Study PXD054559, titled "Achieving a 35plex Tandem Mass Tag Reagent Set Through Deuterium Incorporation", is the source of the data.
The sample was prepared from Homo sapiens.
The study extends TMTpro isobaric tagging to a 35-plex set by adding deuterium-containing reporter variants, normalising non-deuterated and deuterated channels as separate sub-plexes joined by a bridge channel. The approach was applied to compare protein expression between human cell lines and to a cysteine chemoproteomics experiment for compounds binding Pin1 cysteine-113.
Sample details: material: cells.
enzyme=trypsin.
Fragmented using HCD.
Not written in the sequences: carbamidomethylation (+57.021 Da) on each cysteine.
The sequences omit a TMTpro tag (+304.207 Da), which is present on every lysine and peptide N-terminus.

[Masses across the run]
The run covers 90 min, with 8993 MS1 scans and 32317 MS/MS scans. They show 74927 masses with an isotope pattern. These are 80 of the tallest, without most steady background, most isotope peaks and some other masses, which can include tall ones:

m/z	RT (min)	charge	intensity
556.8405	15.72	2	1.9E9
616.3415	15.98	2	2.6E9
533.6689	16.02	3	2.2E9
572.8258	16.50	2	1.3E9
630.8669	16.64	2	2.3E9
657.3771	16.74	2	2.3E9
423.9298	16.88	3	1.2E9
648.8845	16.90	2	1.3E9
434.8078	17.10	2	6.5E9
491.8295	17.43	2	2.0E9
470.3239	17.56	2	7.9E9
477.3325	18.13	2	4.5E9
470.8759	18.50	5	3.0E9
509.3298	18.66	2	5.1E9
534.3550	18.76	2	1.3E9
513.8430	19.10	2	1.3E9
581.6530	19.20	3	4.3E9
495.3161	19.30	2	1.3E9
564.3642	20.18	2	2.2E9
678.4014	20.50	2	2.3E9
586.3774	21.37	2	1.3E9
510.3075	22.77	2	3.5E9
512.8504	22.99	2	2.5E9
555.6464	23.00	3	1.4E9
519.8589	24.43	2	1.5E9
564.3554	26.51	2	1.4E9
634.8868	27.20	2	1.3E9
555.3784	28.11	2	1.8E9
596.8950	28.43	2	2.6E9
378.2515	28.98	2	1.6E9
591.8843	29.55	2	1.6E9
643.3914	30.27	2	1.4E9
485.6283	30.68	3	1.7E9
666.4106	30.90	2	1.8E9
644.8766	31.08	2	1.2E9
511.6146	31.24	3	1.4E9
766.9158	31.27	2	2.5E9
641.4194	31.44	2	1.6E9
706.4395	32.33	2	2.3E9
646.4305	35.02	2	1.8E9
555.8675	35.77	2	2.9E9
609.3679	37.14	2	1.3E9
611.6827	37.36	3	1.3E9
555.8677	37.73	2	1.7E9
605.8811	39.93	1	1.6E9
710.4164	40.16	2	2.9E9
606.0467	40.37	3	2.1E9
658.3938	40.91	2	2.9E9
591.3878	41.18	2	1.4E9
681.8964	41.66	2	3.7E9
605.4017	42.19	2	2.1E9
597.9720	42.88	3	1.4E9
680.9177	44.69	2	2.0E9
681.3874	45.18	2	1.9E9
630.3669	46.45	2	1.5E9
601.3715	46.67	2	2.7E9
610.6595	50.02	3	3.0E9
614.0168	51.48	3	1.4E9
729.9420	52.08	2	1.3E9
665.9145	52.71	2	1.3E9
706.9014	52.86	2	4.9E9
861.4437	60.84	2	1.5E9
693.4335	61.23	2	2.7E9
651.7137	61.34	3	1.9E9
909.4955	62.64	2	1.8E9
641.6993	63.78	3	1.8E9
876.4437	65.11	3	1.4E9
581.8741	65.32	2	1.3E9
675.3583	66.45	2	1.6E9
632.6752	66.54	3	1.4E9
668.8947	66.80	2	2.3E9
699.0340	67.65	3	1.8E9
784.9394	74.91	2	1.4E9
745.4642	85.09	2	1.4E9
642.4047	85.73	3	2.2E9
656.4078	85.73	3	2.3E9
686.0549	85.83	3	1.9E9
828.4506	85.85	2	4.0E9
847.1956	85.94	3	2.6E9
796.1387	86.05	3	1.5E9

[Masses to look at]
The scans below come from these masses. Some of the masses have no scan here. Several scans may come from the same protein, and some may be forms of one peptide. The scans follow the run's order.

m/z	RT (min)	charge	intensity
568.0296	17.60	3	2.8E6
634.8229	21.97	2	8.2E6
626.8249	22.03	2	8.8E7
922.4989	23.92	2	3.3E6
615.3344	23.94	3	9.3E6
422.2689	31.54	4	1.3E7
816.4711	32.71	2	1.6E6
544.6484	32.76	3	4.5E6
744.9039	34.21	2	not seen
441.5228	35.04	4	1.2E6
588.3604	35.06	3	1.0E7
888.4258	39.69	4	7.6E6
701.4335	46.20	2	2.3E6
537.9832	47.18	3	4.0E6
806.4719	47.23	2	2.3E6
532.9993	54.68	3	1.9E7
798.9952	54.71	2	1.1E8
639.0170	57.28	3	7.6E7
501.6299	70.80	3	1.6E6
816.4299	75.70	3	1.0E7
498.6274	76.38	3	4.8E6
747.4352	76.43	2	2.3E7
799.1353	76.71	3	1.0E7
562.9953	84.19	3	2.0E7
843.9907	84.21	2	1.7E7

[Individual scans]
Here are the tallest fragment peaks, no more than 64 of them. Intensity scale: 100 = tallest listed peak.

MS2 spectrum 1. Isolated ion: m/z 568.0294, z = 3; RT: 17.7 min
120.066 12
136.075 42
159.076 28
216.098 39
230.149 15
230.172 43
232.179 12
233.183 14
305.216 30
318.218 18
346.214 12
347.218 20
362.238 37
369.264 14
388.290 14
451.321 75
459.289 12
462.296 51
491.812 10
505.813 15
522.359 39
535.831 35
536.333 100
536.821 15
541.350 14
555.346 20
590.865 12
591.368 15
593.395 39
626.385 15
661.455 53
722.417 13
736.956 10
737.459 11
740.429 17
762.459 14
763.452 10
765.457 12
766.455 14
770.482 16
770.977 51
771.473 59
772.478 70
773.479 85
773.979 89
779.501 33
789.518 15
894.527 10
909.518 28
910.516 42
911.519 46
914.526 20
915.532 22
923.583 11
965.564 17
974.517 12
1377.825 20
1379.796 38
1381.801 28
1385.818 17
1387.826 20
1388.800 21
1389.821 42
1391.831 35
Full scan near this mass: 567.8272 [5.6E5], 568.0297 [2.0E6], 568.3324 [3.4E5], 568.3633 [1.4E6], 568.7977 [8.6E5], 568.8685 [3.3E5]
First choice: KADSVAAK
Conf.: confident, 99%
From: Interferon-stimulated 20 kDa exonuclease-like 2 (ISG20L2, Q9H9L3)
Ions assigned: 305.216 is tag ion, 369.264 is b1^2+, 451.321 is y1, 462.296 is b3^2+, 505.813 is b4^2+, 522.359 is y2, 555.346 is b5^2+, 590.865 is b6^2+, 591.368 is b6^2+ isotope, 593.395 is y3, 626.385 is b7^2+, 779.501 is y5, 894.527 is y6, 923.583 is b3, 965.564 is y7

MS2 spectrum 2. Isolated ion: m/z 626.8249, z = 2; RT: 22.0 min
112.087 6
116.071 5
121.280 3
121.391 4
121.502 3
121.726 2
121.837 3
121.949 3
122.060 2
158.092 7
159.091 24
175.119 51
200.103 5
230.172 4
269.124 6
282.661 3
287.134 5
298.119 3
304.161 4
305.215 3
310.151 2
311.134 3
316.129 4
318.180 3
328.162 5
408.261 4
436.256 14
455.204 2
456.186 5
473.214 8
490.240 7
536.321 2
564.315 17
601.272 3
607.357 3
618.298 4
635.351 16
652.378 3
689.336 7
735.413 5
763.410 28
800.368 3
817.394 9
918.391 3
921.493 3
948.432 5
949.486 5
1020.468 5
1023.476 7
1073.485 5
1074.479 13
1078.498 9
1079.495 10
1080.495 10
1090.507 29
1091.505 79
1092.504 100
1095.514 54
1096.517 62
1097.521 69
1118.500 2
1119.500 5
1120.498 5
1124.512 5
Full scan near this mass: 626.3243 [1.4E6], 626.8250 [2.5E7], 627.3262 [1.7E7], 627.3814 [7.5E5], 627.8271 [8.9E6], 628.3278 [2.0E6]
First choice: MQAQWER
Conf.: confident, 99%
From: Scaffold attachment factor B1 (SAFB, Q15424)
Ions assigned: 112.087 is Imm-R-NH3, 158.092 is y1-NH3, 159.091 is Imm-W, 175.119 is y1, 287.134 is y2-NH3, 304.161 is y2, 305.215 is tag ion, 328.162 is internal-QAQ, 408.261 is a1, 436.256 is b1, 473.214 is y3-NH3, 490.240 is y3, 536.321 is a2, 564.315 is b2, 601.272 is y4-NH3, 607.357 is a3, 618.298 is y4, 635.351 is b3, 689.336 is y5, 735.413 is a4, 763.410 is b4, 800.368 is y6-NH3, 817.394 is y6, 921.493 is a5, 949.486 is b5

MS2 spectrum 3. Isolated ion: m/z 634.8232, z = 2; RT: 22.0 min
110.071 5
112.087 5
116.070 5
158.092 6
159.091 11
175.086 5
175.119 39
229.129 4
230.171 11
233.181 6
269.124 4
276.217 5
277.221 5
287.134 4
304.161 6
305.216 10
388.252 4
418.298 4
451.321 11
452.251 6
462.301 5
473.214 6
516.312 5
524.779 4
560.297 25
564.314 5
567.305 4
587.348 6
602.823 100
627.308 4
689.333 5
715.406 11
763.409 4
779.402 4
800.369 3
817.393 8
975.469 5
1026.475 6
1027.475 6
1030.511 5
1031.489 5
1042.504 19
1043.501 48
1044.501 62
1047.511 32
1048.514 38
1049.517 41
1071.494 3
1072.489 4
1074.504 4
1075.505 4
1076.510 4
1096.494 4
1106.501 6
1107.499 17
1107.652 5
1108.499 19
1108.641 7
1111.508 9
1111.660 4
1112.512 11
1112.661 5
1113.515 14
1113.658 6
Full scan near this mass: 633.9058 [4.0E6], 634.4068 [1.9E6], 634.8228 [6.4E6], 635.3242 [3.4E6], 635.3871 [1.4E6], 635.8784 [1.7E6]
Against scan 2, the neutral mass is about 16.00 Da heavier. Shared peaks include scan 2's y1, y2, y5 and y6. Moved by the same mass: that scan's b1 to 452.251, b4 to 779.402.
First choice: M[+15.9949]QAQWER
Conf.: fairly confident, 90%
From: Scaffold attachment factor B1 (SAFB, Q15424)
Ions assigned: 112.087 is Imm-R-NH3, 158.092 is y1-NH3, 159.091 is Imm-W, 175.119 is y1, 287.134 is y2-NH3, 304.161 is y2, 305.216 is tag ion, 452.251 is b1, 473.214 is y3-NH3, 516.312 is b2-CH4SO, 587.348 is b3-CH4SO, 602.823 is precursor-CH4SO^2+, 689.333 is y5, 715.406 is b4-CH4SO, 779.402 is b4, 800.369 is y6-NH3, 817.393 is y6, 1076.510 is b6-H2O

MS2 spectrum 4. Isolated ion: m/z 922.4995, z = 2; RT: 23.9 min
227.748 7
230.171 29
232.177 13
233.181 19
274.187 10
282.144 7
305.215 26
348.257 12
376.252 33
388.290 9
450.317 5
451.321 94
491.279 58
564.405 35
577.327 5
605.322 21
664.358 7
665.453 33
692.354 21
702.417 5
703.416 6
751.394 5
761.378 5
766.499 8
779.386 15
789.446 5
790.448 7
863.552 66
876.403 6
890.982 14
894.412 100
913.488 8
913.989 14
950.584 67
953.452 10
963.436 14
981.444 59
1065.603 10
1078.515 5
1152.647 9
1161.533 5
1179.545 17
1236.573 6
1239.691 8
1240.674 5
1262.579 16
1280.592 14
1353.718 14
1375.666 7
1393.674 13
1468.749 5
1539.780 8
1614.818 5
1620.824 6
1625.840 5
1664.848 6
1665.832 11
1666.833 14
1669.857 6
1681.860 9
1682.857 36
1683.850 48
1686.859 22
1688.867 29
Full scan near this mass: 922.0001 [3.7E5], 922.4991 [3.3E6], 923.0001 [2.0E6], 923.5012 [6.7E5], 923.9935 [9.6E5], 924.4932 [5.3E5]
First choice: ADNSSDSPTTLK
Conf.: confident, 99%
From: Protein TASOR 2 (TASOR2, Q5VWN6)
Ions assigned: 305.215 is tag ion, 348.257 is a1, 376.252 is b1, 451.321 is y1, 491.279 is b2, 564.405 is y2, 577.327 is a3, 605.322 is b3, 664.358 is a4, 665.453 is y3, 692.354 is b4, 751.394 is a5, 761.378 is b5-H2O, 766.499 is y4, 779.386 is b5, 863.552 is y5, 876.403 is b6-H2O, 894.412 is b6, 913.488 is precursor-H2O^2+, 913.989 is precursor-NH3^2+, 950.584 is y6, 953.452 is a7, 963.436 is b7-H2O, 981.444 is b7, 1065.603 is y7, 1152.647 is y8, 1161.533 is b9-H2O, 1179.545 is b9, 1262.579 is b10-H2O, 1280.592 is b10, 1353.718 is y10, 1375.666 is b11-H2O, 1393.674 is b11, 1468.749 is y11

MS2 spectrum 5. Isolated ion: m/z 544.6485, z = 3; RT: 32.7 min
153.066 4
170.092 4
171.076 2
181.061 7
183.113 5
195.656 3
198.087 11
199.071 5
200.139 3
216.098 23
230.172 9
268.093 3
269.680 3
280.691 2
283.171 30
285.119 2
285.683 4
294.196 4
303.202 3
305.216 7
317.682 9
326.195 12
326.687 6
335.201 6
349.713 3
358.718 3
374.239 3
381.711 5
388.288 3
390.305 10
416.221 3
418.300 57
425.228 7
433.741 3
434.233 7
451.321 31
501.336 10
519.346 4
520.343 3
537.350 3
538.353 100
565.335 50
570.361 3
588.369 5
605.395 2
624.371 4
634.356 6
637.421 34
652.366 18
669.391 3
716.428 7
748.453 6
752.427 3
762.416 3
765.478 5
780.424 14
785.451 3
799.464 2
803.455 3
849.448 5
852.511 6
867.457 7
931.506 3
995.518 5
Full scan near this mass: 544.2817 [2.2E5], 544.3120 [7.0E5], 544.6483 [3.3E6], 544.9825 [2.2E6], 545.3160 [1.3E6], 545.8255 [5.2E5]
First choice: IM[+15.9949]SQSQVSK
Conf.: confident, 99%
From: Double-strand break repair protein MRE11 (MRE11, P49959)
Ions assigned: 198.087 is internal-SQ-H2O, 216.098 is internal-SQ, 269.680 is y2^2+, 305.216 is tag ion, 374.239 is y4-H2O^2+, 390.305 is a1, 418.300 is b1, 451.321 is y1, 501.336 is b2-CH4SO, 520.343 is y2-H2O, 538.353 is y2, 565.335 is b2, 588.369 is b3-CH4SO, 624.371 is a3, 634.356 is b3-H2O, 637.421 is y3, 652.366 is b3, 716.428 is b4-CH4SO, 748.453 is y4-NH3, 752.427 is a4, 762.416 is b4-H2O, 765.478 is y4, 780.424 is b4, 803.455 is b5-CH4SO, 849.448 is b5-H2O, 852.511 is y5, 867.457 is b5, 995.518 is b6

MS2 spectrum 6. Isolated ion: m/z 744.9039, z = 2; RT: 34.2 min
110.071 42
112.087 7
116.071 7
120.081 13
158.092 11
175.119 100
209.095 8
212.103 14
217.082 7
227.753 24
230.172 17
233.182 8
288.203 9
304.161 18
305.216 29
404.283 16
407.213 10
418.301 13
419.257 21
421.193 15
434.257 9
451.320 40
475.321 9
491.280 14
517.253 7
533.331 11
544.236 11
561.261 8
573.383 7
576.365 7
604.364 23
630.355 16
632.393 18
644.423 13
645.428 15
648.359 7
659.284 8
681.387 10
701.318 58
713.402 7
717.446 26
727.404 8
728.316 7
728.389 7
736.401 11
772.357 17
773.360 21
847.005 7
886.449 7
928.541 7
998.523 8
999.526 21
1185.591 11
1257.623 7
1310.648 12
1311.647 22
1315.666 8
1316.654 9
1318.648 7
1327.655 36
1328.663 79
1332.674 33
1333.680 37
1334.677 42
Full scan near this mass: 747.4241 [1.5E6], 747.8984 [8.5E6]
First choice: GELLPNPSSDR
Conf.: confident, 98%
From: Protein TASOR 2 (TASOR2, Q5VWN6)
Ions assigned: 112.087 is Imm-R-NH3, 158.092 is y1-NH3, 175.119 is y1, 305.216 is tag ion, 491.280 is b2, 544.236 is y5-NH3, 561.261 is y5, 576.365 is a3, 604.364 is b3, 717.446 is b4, 772.357 is y7, 928.541 is b6, 998.523 is y9

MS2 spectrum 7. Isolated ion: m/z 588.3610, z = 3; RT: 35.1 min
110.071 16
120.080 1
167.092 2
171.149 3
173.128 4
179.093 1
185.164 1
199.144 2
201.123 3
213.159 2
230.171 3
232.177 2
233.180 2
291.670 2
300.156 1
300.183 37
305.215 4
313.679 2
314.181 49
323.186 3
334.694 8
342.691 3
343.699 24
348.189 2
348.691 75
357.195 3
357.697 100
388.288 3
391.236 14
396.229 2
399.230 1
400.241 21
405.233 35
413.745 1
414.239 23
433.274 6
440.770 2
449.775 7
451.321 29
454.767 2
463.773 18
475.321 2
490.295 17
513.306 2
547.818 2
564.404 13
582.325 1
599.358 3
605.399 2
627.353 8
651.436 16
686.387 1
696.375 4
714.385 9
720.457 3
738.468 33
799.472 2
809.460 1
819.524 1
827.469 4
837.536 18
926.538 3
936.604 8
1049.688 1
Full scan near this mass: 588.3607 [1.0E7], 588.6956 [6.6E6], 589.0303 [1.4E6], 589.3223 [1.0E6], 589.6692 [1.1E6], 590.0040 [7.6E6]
First choice: QGHSIVVSSLK
Conf.: confident, 99%
From: TELO2-interacting protein 1 homolog (TTI1, O43156)
Ions assigned: 110.071 is Imm-H, 171.149 is internal-VV-CO, 173.128 is internal-SI-CO, 185.164 is internal-IV-CO, 199.144 is internal-VV, 201.123 is internal-SI, 213.159 is internal-IV, 305.215 is tag ion, 314.181 is b3^2+, 348.691 is b4-H2O^2+, 357.697 is b4^2+, 405.233 is b5-H2O^2+, 414.239 is b5^2+, 433.274 is b1, 451.321 is y1, 454.767 is b6-H2O^2+, 463.773 is b6^2+, 490.295 is b2, 513.306 is b7^2+, 547.818 is b8-H2O^2+, 564.404 is y2, 599.358 is a3, 627.353 is b3, 651.436 is y3, 686.387 is a4, 696.375 is b4-H2O, 714.385 is b4, 720.457 is y4-H2O, 738.468 is y4, 799.472 is a5, 809.460 is b5-H2O, 819.524 is y5-H2O, 827.469 is b5, 837.536 is y5, 926.538 is b6, 936.604 is y6, 1049.688 is y7

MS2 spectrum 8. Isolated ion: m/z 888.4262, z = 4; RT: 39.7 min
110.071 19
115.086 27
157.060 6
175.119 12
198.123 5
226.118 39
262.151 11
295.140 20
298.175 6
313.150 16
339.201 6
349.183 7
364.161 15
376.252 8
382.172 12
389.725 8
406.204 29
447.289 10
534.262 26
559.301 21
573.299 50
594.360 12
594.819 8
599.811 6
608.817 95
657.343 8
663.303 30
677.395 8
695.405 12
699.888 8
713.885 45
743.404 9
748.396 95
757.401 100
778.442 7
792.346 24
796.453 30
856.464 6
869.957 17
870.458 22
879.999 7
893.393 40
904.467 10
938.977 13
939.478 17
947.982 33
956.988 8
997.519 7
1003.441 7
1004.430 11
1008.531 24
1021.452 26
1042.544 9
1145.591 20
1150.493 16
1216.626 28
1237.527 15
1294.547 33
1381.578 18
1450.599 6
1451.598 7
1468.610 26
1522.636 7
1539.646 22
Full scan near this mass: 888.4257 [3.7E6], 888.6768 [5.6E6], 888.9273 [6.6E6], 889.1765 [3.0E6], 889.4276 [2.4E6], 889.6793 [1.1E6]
First choice: AAFTTPDHAPLSPQSSVASSGSEQTEEQGSSR
Conf.: confident, 99%
From: Protein Smaug homolog 2 (SAMD4B, Q5PRF9)
Ions assigned: 110.071 is Imm-H, 175.119 is y1, 198.123 is internal-PQ-CO, 226.118 is internal-PQ, 262.151 is y2, 295.140 is internal-SPQ-H2O, 298.175 is internal-PLS, 313.150 is internal-SPQ, 349.183 is y3, 376.252 is b1, 406.204 is y4, 447.289 is b2, 534.262 is y5, 573.299 is b8^2+, 594.360 is b3, 599.811 is b9-H2O^2+, 608.817 is b9^2+, 657.343 is b10^2+, 663.303 is y6, 677.395 is b4-H2O, 695.405 is b4, 713.885 is b11^2+, 748.396 is b12-H2O^2+, 757.401 is b12^2+, 778.442 is b5-H2O, 792.346 is y7, 796.453 is b5, 869.957 is b14^2+, 870.458 is b14^2+ isotope, 893.393 is y8, 904.467 is b15-H2O^2+, 947.982 is b16-H2O^2+, 956.988 is b16^2+, 997.519 is b17-H2O^2+, 1003.441 is y9-H2O, 1004.430 is y9-NH3, 1008.531 is b7, 1021.452 is y9, 1145.591 is b8, 1150.493 is y10, 1216.626 is b9, 1237.527 is y11, 1294.547 is y12, 1381.578 is y13, 1450.599 is y14-H2O, 1451.598 is y14-NH3, 1468.610 is y14, 1522.636 is y15-NH3, 1539.646 is y15

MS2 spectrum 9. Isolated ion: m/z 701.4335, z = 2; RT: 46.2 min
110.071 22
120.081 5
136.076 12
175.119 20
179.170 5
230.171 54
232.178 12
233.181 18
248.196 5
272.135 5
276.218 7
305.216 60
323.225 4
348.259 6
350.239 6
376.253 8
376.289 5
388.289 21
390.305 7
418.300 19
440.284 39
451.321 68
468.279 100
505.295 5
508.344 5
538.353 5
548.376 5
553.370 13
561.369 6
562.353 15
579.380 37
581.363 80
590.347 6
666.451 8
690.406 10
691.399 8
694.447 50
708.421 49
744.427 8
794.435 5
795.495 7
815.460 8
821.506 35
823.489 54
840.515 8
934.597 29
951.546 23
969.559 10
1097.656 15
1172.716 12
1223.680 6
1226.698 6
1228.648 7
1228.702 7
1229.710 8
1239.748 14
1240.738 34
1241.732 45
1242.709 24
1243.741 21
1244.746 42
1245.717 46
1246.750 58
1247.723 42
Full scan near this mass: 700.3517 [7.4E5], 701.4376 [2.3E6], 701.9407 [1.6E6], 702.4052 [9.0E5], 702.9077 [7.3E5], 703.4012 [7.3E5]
First choice: IYLEAGK
Conf.: leaning, 75%
Ions assigned: 136.076 is Imm-Y, 305.216 is tag ion, 390.305 is a1, 418.300 is b1, 451.321 is y1, 508.344 is y2, 553.370 is a2, 561.369 is y3-H2O, 562.353 is y3-NH3, 579.380 is y3, 581.363 is b2, 666.451 is a3, 690.406 is y4-H2O, 691.399 is y4-NH3, 694.447 is b3, 708.421 is y4, 795.495 is a4, 821.506 is y5, 823.489 is b4, 951.546 is b6

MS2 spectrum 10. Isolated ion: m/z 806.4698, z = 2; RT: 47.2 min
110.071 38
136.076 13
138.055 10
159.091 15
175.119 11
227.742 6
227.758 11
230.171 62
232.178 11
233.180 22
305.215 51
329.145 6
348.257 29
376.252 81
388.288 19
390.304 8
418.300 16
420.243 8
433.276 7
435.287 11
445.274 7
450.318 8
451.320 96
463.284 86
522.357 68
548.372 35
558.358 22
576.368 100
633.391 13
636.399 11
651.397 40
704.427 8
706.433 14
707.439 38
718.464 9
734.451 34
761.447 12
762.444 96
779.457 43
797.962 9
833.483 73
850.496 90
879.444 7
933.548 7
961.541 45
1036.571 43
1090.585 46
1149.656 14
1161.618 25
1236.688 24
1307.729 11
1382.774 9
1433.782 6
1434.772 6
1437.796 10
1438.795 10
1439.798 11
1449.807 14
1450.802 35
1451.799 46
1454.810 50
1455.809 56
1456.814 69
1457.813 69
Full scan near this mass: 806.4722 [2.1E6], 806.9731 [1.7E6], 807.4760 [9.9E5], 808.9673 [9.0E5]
First choice: ASLWAQEAK
Conf.: confident, 99%
From: Centrosome-associated protein CEP250 (CEP250, Q9BV73)
Ions assigned: 159.091 is Imm-W, 305.215 is tag ion, 329.145 is internal-AQE, 348.257 is a1, 376.252 is b1, 435.287 is a2, 445.274 is b2-H2O, 451.320 is y1, 463.284 is b2, 522.357 is y2, 548.372 is a3, 558.358 is b3-H2O, 576.368 is b3, 633.391 is y3-H2O, 651.397 is y3, 734.451 is a4, 761.447 is y4-H2O, 762.444 is b4, 779.457 is y4, 797.962 is precursor-NH3^2+, 833.483 is b5, 850.496 is y5, 933.548 is a6, 961.541 is b6, 1036.571 is y6, 1090.585 is b7, 1149.656 is y7, 1161.618 is b8, 1236.688 is y8

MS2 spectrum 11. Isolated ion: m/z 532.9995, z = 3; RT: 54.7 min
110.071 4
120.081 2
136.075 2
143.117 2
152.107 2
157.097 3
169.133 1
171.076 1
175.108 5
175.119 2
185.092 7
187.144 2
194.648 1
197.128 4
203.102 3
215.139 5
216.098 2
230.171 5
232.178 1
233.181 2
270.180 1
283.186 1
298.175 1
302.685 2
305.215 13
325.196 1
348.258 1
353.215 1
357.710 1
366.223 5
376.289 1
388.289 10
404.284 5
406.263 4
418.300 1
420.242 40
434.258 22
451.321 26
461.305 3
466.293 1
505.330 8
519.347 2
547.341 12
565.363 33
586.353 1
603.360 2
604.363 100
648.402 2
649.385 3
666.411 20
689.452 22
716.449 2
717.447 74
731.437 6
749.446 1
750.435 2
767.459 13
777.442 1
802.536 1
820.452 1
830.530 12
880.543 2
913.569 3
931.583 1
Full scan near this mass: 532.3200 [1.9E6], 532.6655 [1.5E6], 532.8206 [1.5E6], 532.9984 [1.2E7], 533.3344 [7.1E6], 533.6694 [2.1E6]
First choice: EIGILTTNK
Conf.: confident, 99%
From: Abl interactor 1 (ABI1, Q8IZP0) (or a close relative)
Ions assigned: 175.108 is internal-TT-CO, 185.092 is internal-TT-H2O, 187.144 is internal-LT-CO, 197.128 is internal-LT-H2O, 203.102 is internal-TT, 215.139 is internal-LT, 216.098 is internal-TN, 283.186 is y2^2+, 305.215 is tag ion, 325.196 is y3-NH3^2+, 406.263 is a1, 434.258 is b1, 451.321 is y1, 519.347 is a2, 547.341 is b2, 565.363 is y2, 586.353 is b3-H2O, 604.363 is b3, 648.402 is y3-H2O, 649.385 is y3-NH3, 666.411 is y3, 689.452 is a4, 717.447 is b4, 749.446 is y4-H2O, 750.435 is y4-NH3, 767.459 is y4, 802.536 is a5, 830.530 is b5, 880.543 is y5, 913.569 is b6-H2O, 931.583 is b6

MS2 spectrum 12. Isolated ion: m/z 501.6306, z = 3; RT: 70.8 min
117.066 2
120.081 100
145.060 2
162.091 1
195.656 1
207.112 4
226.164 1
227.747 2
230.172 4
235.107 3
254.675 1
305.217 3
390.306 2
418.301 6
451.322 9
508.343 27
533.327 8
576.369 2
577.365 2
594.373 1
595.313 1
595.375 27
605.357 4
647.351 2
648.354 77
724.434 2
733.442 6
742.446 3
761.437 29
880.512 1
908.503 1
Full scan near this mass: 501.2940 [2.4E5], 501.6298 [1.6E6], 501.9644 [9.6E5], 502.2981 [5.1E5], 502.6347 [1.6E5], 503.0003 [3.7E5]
First choice: IDDLFSGK
Conf.: confident, 99%
From: CD81 antigen (CD81, P60033)
Ions assigned: 117.066 is internal-SG-CO, 120.081 is Imm-F, 145.060 is internal-SG, 207.112 is internal-FS-CO, 226.164 is y1^2+, 235.107 is internal-FS, 254.675 is y2^2+, 305.217 is tag ion, 390.306 is a1, 418.301 is b1, 451.322 is y1, 508.343 is y2, 533.327 is b2, 577.365 is y3-H2O, 595.375 is y3, 648.354 is b3, 724.434 is y4-H2O, 733.442 is a4, 742.446 is y4, 761.437 is b4, 880.512 is a5, 908.503 is b5

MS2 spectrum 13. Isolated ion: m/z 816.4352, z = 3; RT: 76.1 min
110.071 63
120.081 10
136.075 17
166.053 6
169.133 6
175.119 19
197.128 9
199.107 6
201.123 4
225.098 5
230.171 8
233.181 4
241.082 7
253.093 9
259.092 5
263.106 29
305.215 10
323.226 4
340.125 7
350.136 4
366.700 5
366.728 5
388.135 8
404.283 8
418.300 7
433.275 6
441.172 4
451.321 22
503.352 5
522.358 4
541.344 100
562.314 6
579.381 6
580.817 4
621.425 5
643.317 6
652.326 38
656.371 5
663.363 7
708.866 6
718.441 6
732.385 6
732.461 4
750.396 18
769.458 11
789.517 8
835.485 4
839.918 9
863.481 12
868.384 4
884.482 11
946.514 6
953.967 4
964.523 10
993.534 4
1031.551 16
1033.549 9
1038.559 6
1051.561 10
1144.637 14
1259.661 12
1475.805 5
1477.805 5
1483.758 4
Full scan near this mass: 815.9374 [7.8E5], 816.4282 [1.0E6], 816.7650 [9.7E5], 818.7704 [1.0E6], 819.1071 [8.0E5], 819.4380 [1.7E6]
First choice: QETSLTSHDLFDIDPVVAR
Conf.: fairly confident, 90%
From: E3 ubiquitin-protein ligase TRIP12 (TRIP12, Q14669)
Ions assigned: 110.071 is Imm-H, 120.081 is Imm-F, 169.133 is internal-PV-CO, 175.119 is y1, 197.128 is internal-PV, 201.123 is internal-SL, 225.098 is internal-SH, 253.093 is internal-HD, 305.215 is tag ion, 340.125 is internal-SHD, 433.275 is b1, 441.172 is internal-TSHD, 541.344 is y5, 562.314 is b2, 643.317 is b9-H2O^2+, 652.326 is b9^2+, 656.371 is y6, 663.363 is b3, 708.866 is b10^2+, 732.385 is b4-H2O, 750.396 is b4, 769.458 is y7, 835.485 is a5, 839.918 is b12^2+, 863.481 is b5, 884.482 is y8, 946.514 is b6-H2O, 953.967 is b14^2+, 964.523 is b6, 1031.551 is y9, 1033.549 is b7-H2O, 1051.561 is b7, 1144.637 is y10, 1259.661 is y11, 1483.758 is y13

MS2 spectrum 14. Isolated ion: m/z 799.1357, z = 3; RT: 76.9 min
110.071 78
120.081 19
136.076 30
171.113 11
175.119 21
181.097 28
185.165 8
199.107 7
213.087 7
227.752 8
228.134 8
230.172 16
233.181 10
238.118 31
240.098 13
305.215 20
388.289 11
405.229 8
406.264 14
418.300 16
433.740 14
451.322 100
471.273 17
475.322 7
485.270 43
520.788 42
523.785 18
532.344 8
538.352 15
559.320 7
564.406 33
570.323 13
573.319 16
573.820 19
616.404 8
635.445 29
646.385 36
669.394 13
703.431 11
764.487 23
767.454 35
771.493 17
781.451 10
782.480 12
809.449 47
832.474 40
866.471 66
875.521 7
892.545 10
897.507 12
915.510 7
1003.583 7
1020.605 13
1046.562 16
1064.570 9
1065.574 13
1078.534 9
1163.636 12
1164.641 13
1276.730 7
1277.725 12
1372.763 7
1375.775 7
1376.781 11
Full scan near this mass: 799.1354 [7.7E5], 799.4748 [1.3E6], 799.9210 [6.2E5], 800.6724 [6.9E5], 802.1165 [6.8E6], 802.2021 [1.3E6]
First choice: LGGNYGPTVLVQQEALK
Conf.: confident, 99%
From: Branched-chain-amino-acid aminotransferase, mitochondrial (BCAT2, O15382)
Ions assigned: 136.076 is Imm-Y, 305.215 is tag ion, 418.300 is b1, 451.322 is y1, 475.322 is b2, 532.344 is b3, 564.406 is y2, 635.445 is y3, 646.385 is b4, 764.487 is y4, 781.451 is a5, 809.449 is b5, 866.471 is b6, 875.521 is y13^2+, 892.545 is y5, 1003.583 is y6-NH3, 1020.605 is y6, 1046.562 is b8-H2O, 1064.570 is b8, 1163.636 is b9, 1164.641 is b9 isotope, 1276.730 is b10

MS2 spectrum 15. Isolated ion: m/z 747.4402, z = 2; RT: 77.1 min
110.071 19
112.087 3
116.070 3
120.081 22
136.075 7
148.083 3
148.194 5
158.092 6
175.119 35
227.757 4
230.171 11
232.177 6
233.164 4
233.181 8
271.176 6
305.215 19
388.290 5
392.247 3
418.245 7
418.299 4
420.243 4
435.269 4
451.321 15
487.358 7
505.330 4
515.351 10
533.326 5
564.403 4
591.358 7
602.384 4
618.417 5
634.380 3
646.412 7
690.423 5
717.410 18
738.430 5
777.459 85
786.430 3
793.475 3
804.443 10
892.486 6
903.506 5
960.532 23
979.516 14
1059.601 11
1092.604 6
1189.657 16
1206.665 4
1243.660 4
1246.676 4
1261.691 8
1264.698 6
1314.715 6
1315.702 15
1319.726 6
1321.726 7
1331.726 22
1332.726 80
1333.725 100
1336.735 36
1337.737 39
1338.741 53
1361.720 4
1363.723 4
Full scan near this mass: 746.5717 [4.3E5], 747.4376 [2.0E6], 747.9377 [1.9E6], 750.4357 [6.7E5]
First choice: PISDSVGVFLR
Conf.: confident, 99%
From: Calcium uniporter protein, mitochondrial (MCU, Q8NE86)
Ions assigned: 112.087 is Imm-R-NH3, 120.081 is Imm-F, 158.092 is y1-NH3, 175.119 is y1, 271.176 is y2-NH3, 305.215 is tag ion, 418.245 is y3-NH3, 435.269 is y3, 487.358 is a2, 515.351 is b2, 591.358 is y5, 602.384 is b3, 690.423 is y6, 717.410 is b4, 738.430 is precursor-H2O^2+, 777.459 is y7, 786.430 is b5-H2O, 804.443 is b5, 892.486 is y8, 903.506 is b6, 960.532 is b7, 979.516 is y9, 1059.601 is b8, 1092.604 is y10, 1206.665 is b9

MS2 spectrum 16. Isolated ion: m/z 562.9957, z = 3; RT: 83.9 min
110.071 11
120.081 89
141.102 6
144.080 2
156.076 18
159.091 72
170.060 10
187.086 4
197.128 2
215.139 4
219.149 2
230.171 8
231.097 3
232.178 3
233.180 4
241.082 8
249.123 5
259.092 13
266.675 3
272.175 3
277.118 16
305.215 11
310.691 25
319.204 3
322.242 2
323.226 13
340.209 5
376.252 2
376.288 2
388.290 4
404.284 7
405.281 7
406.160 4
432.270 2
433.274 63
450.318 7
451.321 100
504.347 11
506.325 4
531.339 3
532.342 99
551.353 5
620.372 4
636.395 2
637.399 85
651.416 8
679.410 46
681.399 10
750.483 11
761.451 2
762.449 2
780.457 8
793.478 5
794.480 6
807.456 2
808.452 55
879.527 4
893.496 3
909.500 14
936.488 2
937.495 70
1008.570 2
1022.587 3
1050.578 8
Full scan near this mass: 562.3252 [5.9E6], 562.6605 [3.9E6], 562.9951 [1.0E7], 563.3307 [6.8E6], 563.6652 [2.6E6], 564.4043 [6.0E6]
First choice: QVFEELWK
Conf.: confident, 99%
From: Glutamyl-tRNA(Gln) amidotransferase subunit B, mitochondrial (GATB, O75879)
Ions assigned: 120.081 is Imm-F, 159.091 is Imm-W, 231.097 is internal-EE-CO, 241.082 is internal-EE-H2O, 249.123 is internal-FE-CO, 259.092 is internal-EE, 277.118 is internal-FE, 305.215 is tag ion, 310.691 is y2-NH3^2+, 319.204 is y2^2+, 405.281 is a1, 406.160 is internal-FEE, 433.274 is b1, 451.321 is y1, 504.347 is a2, 532.342 is b2, 620.372 is y2-NH3, 637.399 is y2, 651.416 is a3, 679.410 is b3, 750.483 is y3, 780.457 is a4, 808.452 is b4, 879.527 is y4, 909.500 is a5, 937.495 is b5, 1008.570 is y5, 1022.587 is a6, 1050.578 is b6

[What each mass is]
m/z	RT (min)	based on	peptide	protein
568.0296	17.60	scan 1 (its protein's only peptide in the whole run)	KADSVAAK	ISG20L2 (rests on one peptide)
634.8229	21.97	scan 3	M[+15.9949]QAQWER	SAFB
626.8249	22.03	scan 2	MQAQWER	SAFB
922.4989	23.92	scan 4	ADNSSDSPTTLK	TASOR2
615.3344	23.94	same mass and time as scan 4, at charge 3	ADNSSDSPTTLK	TASOR2
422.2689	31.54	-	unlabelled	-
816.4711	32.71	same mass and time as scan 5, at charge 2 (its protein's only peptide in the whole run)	IM[+15.9949]SQSQVSK	MRE11 (rests on one peptide)
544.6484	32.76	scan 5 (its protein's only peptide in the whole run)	IM[+15.9949]SQSQVSK	MRE11 (rests on one peptide)
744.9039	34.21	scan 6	GELLPNPSSDR	TASOR2
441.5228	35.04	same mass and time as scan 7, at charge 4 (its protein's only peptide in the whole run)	QGHSIVVSSLK	TTI1 (rests on one peptide)
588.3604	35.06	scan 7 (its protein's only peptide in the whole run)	QGHSIVVSSLK	TTI1 (rests on one peptide)
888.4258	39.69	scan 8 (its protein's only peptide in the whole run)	AAFTTPDHAPLSPQSSVASSGSEQTEEQGSSR	SAMD4B (rests on one peptide)
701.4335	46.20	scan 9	IYLEAGK (uncertain)	-
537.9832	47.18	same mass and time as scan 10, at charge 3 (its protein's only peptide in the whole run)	ASLWAQEAK	CEP250 (rests on one peptide)
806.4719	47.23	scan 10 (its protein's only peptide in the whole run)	ASLWAQEAK	CEP250 (rests on one peptide)
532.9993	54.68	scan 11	EIGILTTNK	ABI1 (or a close relative)
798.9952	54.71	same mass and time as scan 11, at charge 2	EIGILTTNK	ABI1 (or a close relative)
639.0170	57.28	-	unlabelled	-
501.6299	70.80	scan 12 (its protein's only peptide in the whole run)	IDDLFSGK	CD81 (rests on one peptide)
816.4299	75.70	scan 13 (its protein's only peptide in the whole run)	QETSLTSHDLFDIDPVVAR	TRIP12 (rests on one peptide)
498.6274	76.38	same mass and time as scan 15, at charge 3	PISDSVGVFLR	MCU
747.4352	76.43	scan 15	PISDSVGVFLR	MCU
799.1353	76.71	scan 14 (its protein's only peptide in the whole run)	LGGNYGPTVLVQQEALK	BCAT2 (rests on one peptide)
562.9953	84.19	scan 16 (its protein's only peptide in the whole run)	QVFEELWK	GATB (rests on one peptide)
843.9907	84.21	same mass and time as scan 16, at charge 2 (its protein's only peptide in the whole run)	QVFEELWK	GATB (rests on one peptide)

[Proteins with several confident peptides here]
- Scans 4 and 6: 2 peptides of Protein TASOR 2 (TASOR2, Q5VWN6). These scans cover residues 378-389 and 593-603 of its 2430 residues.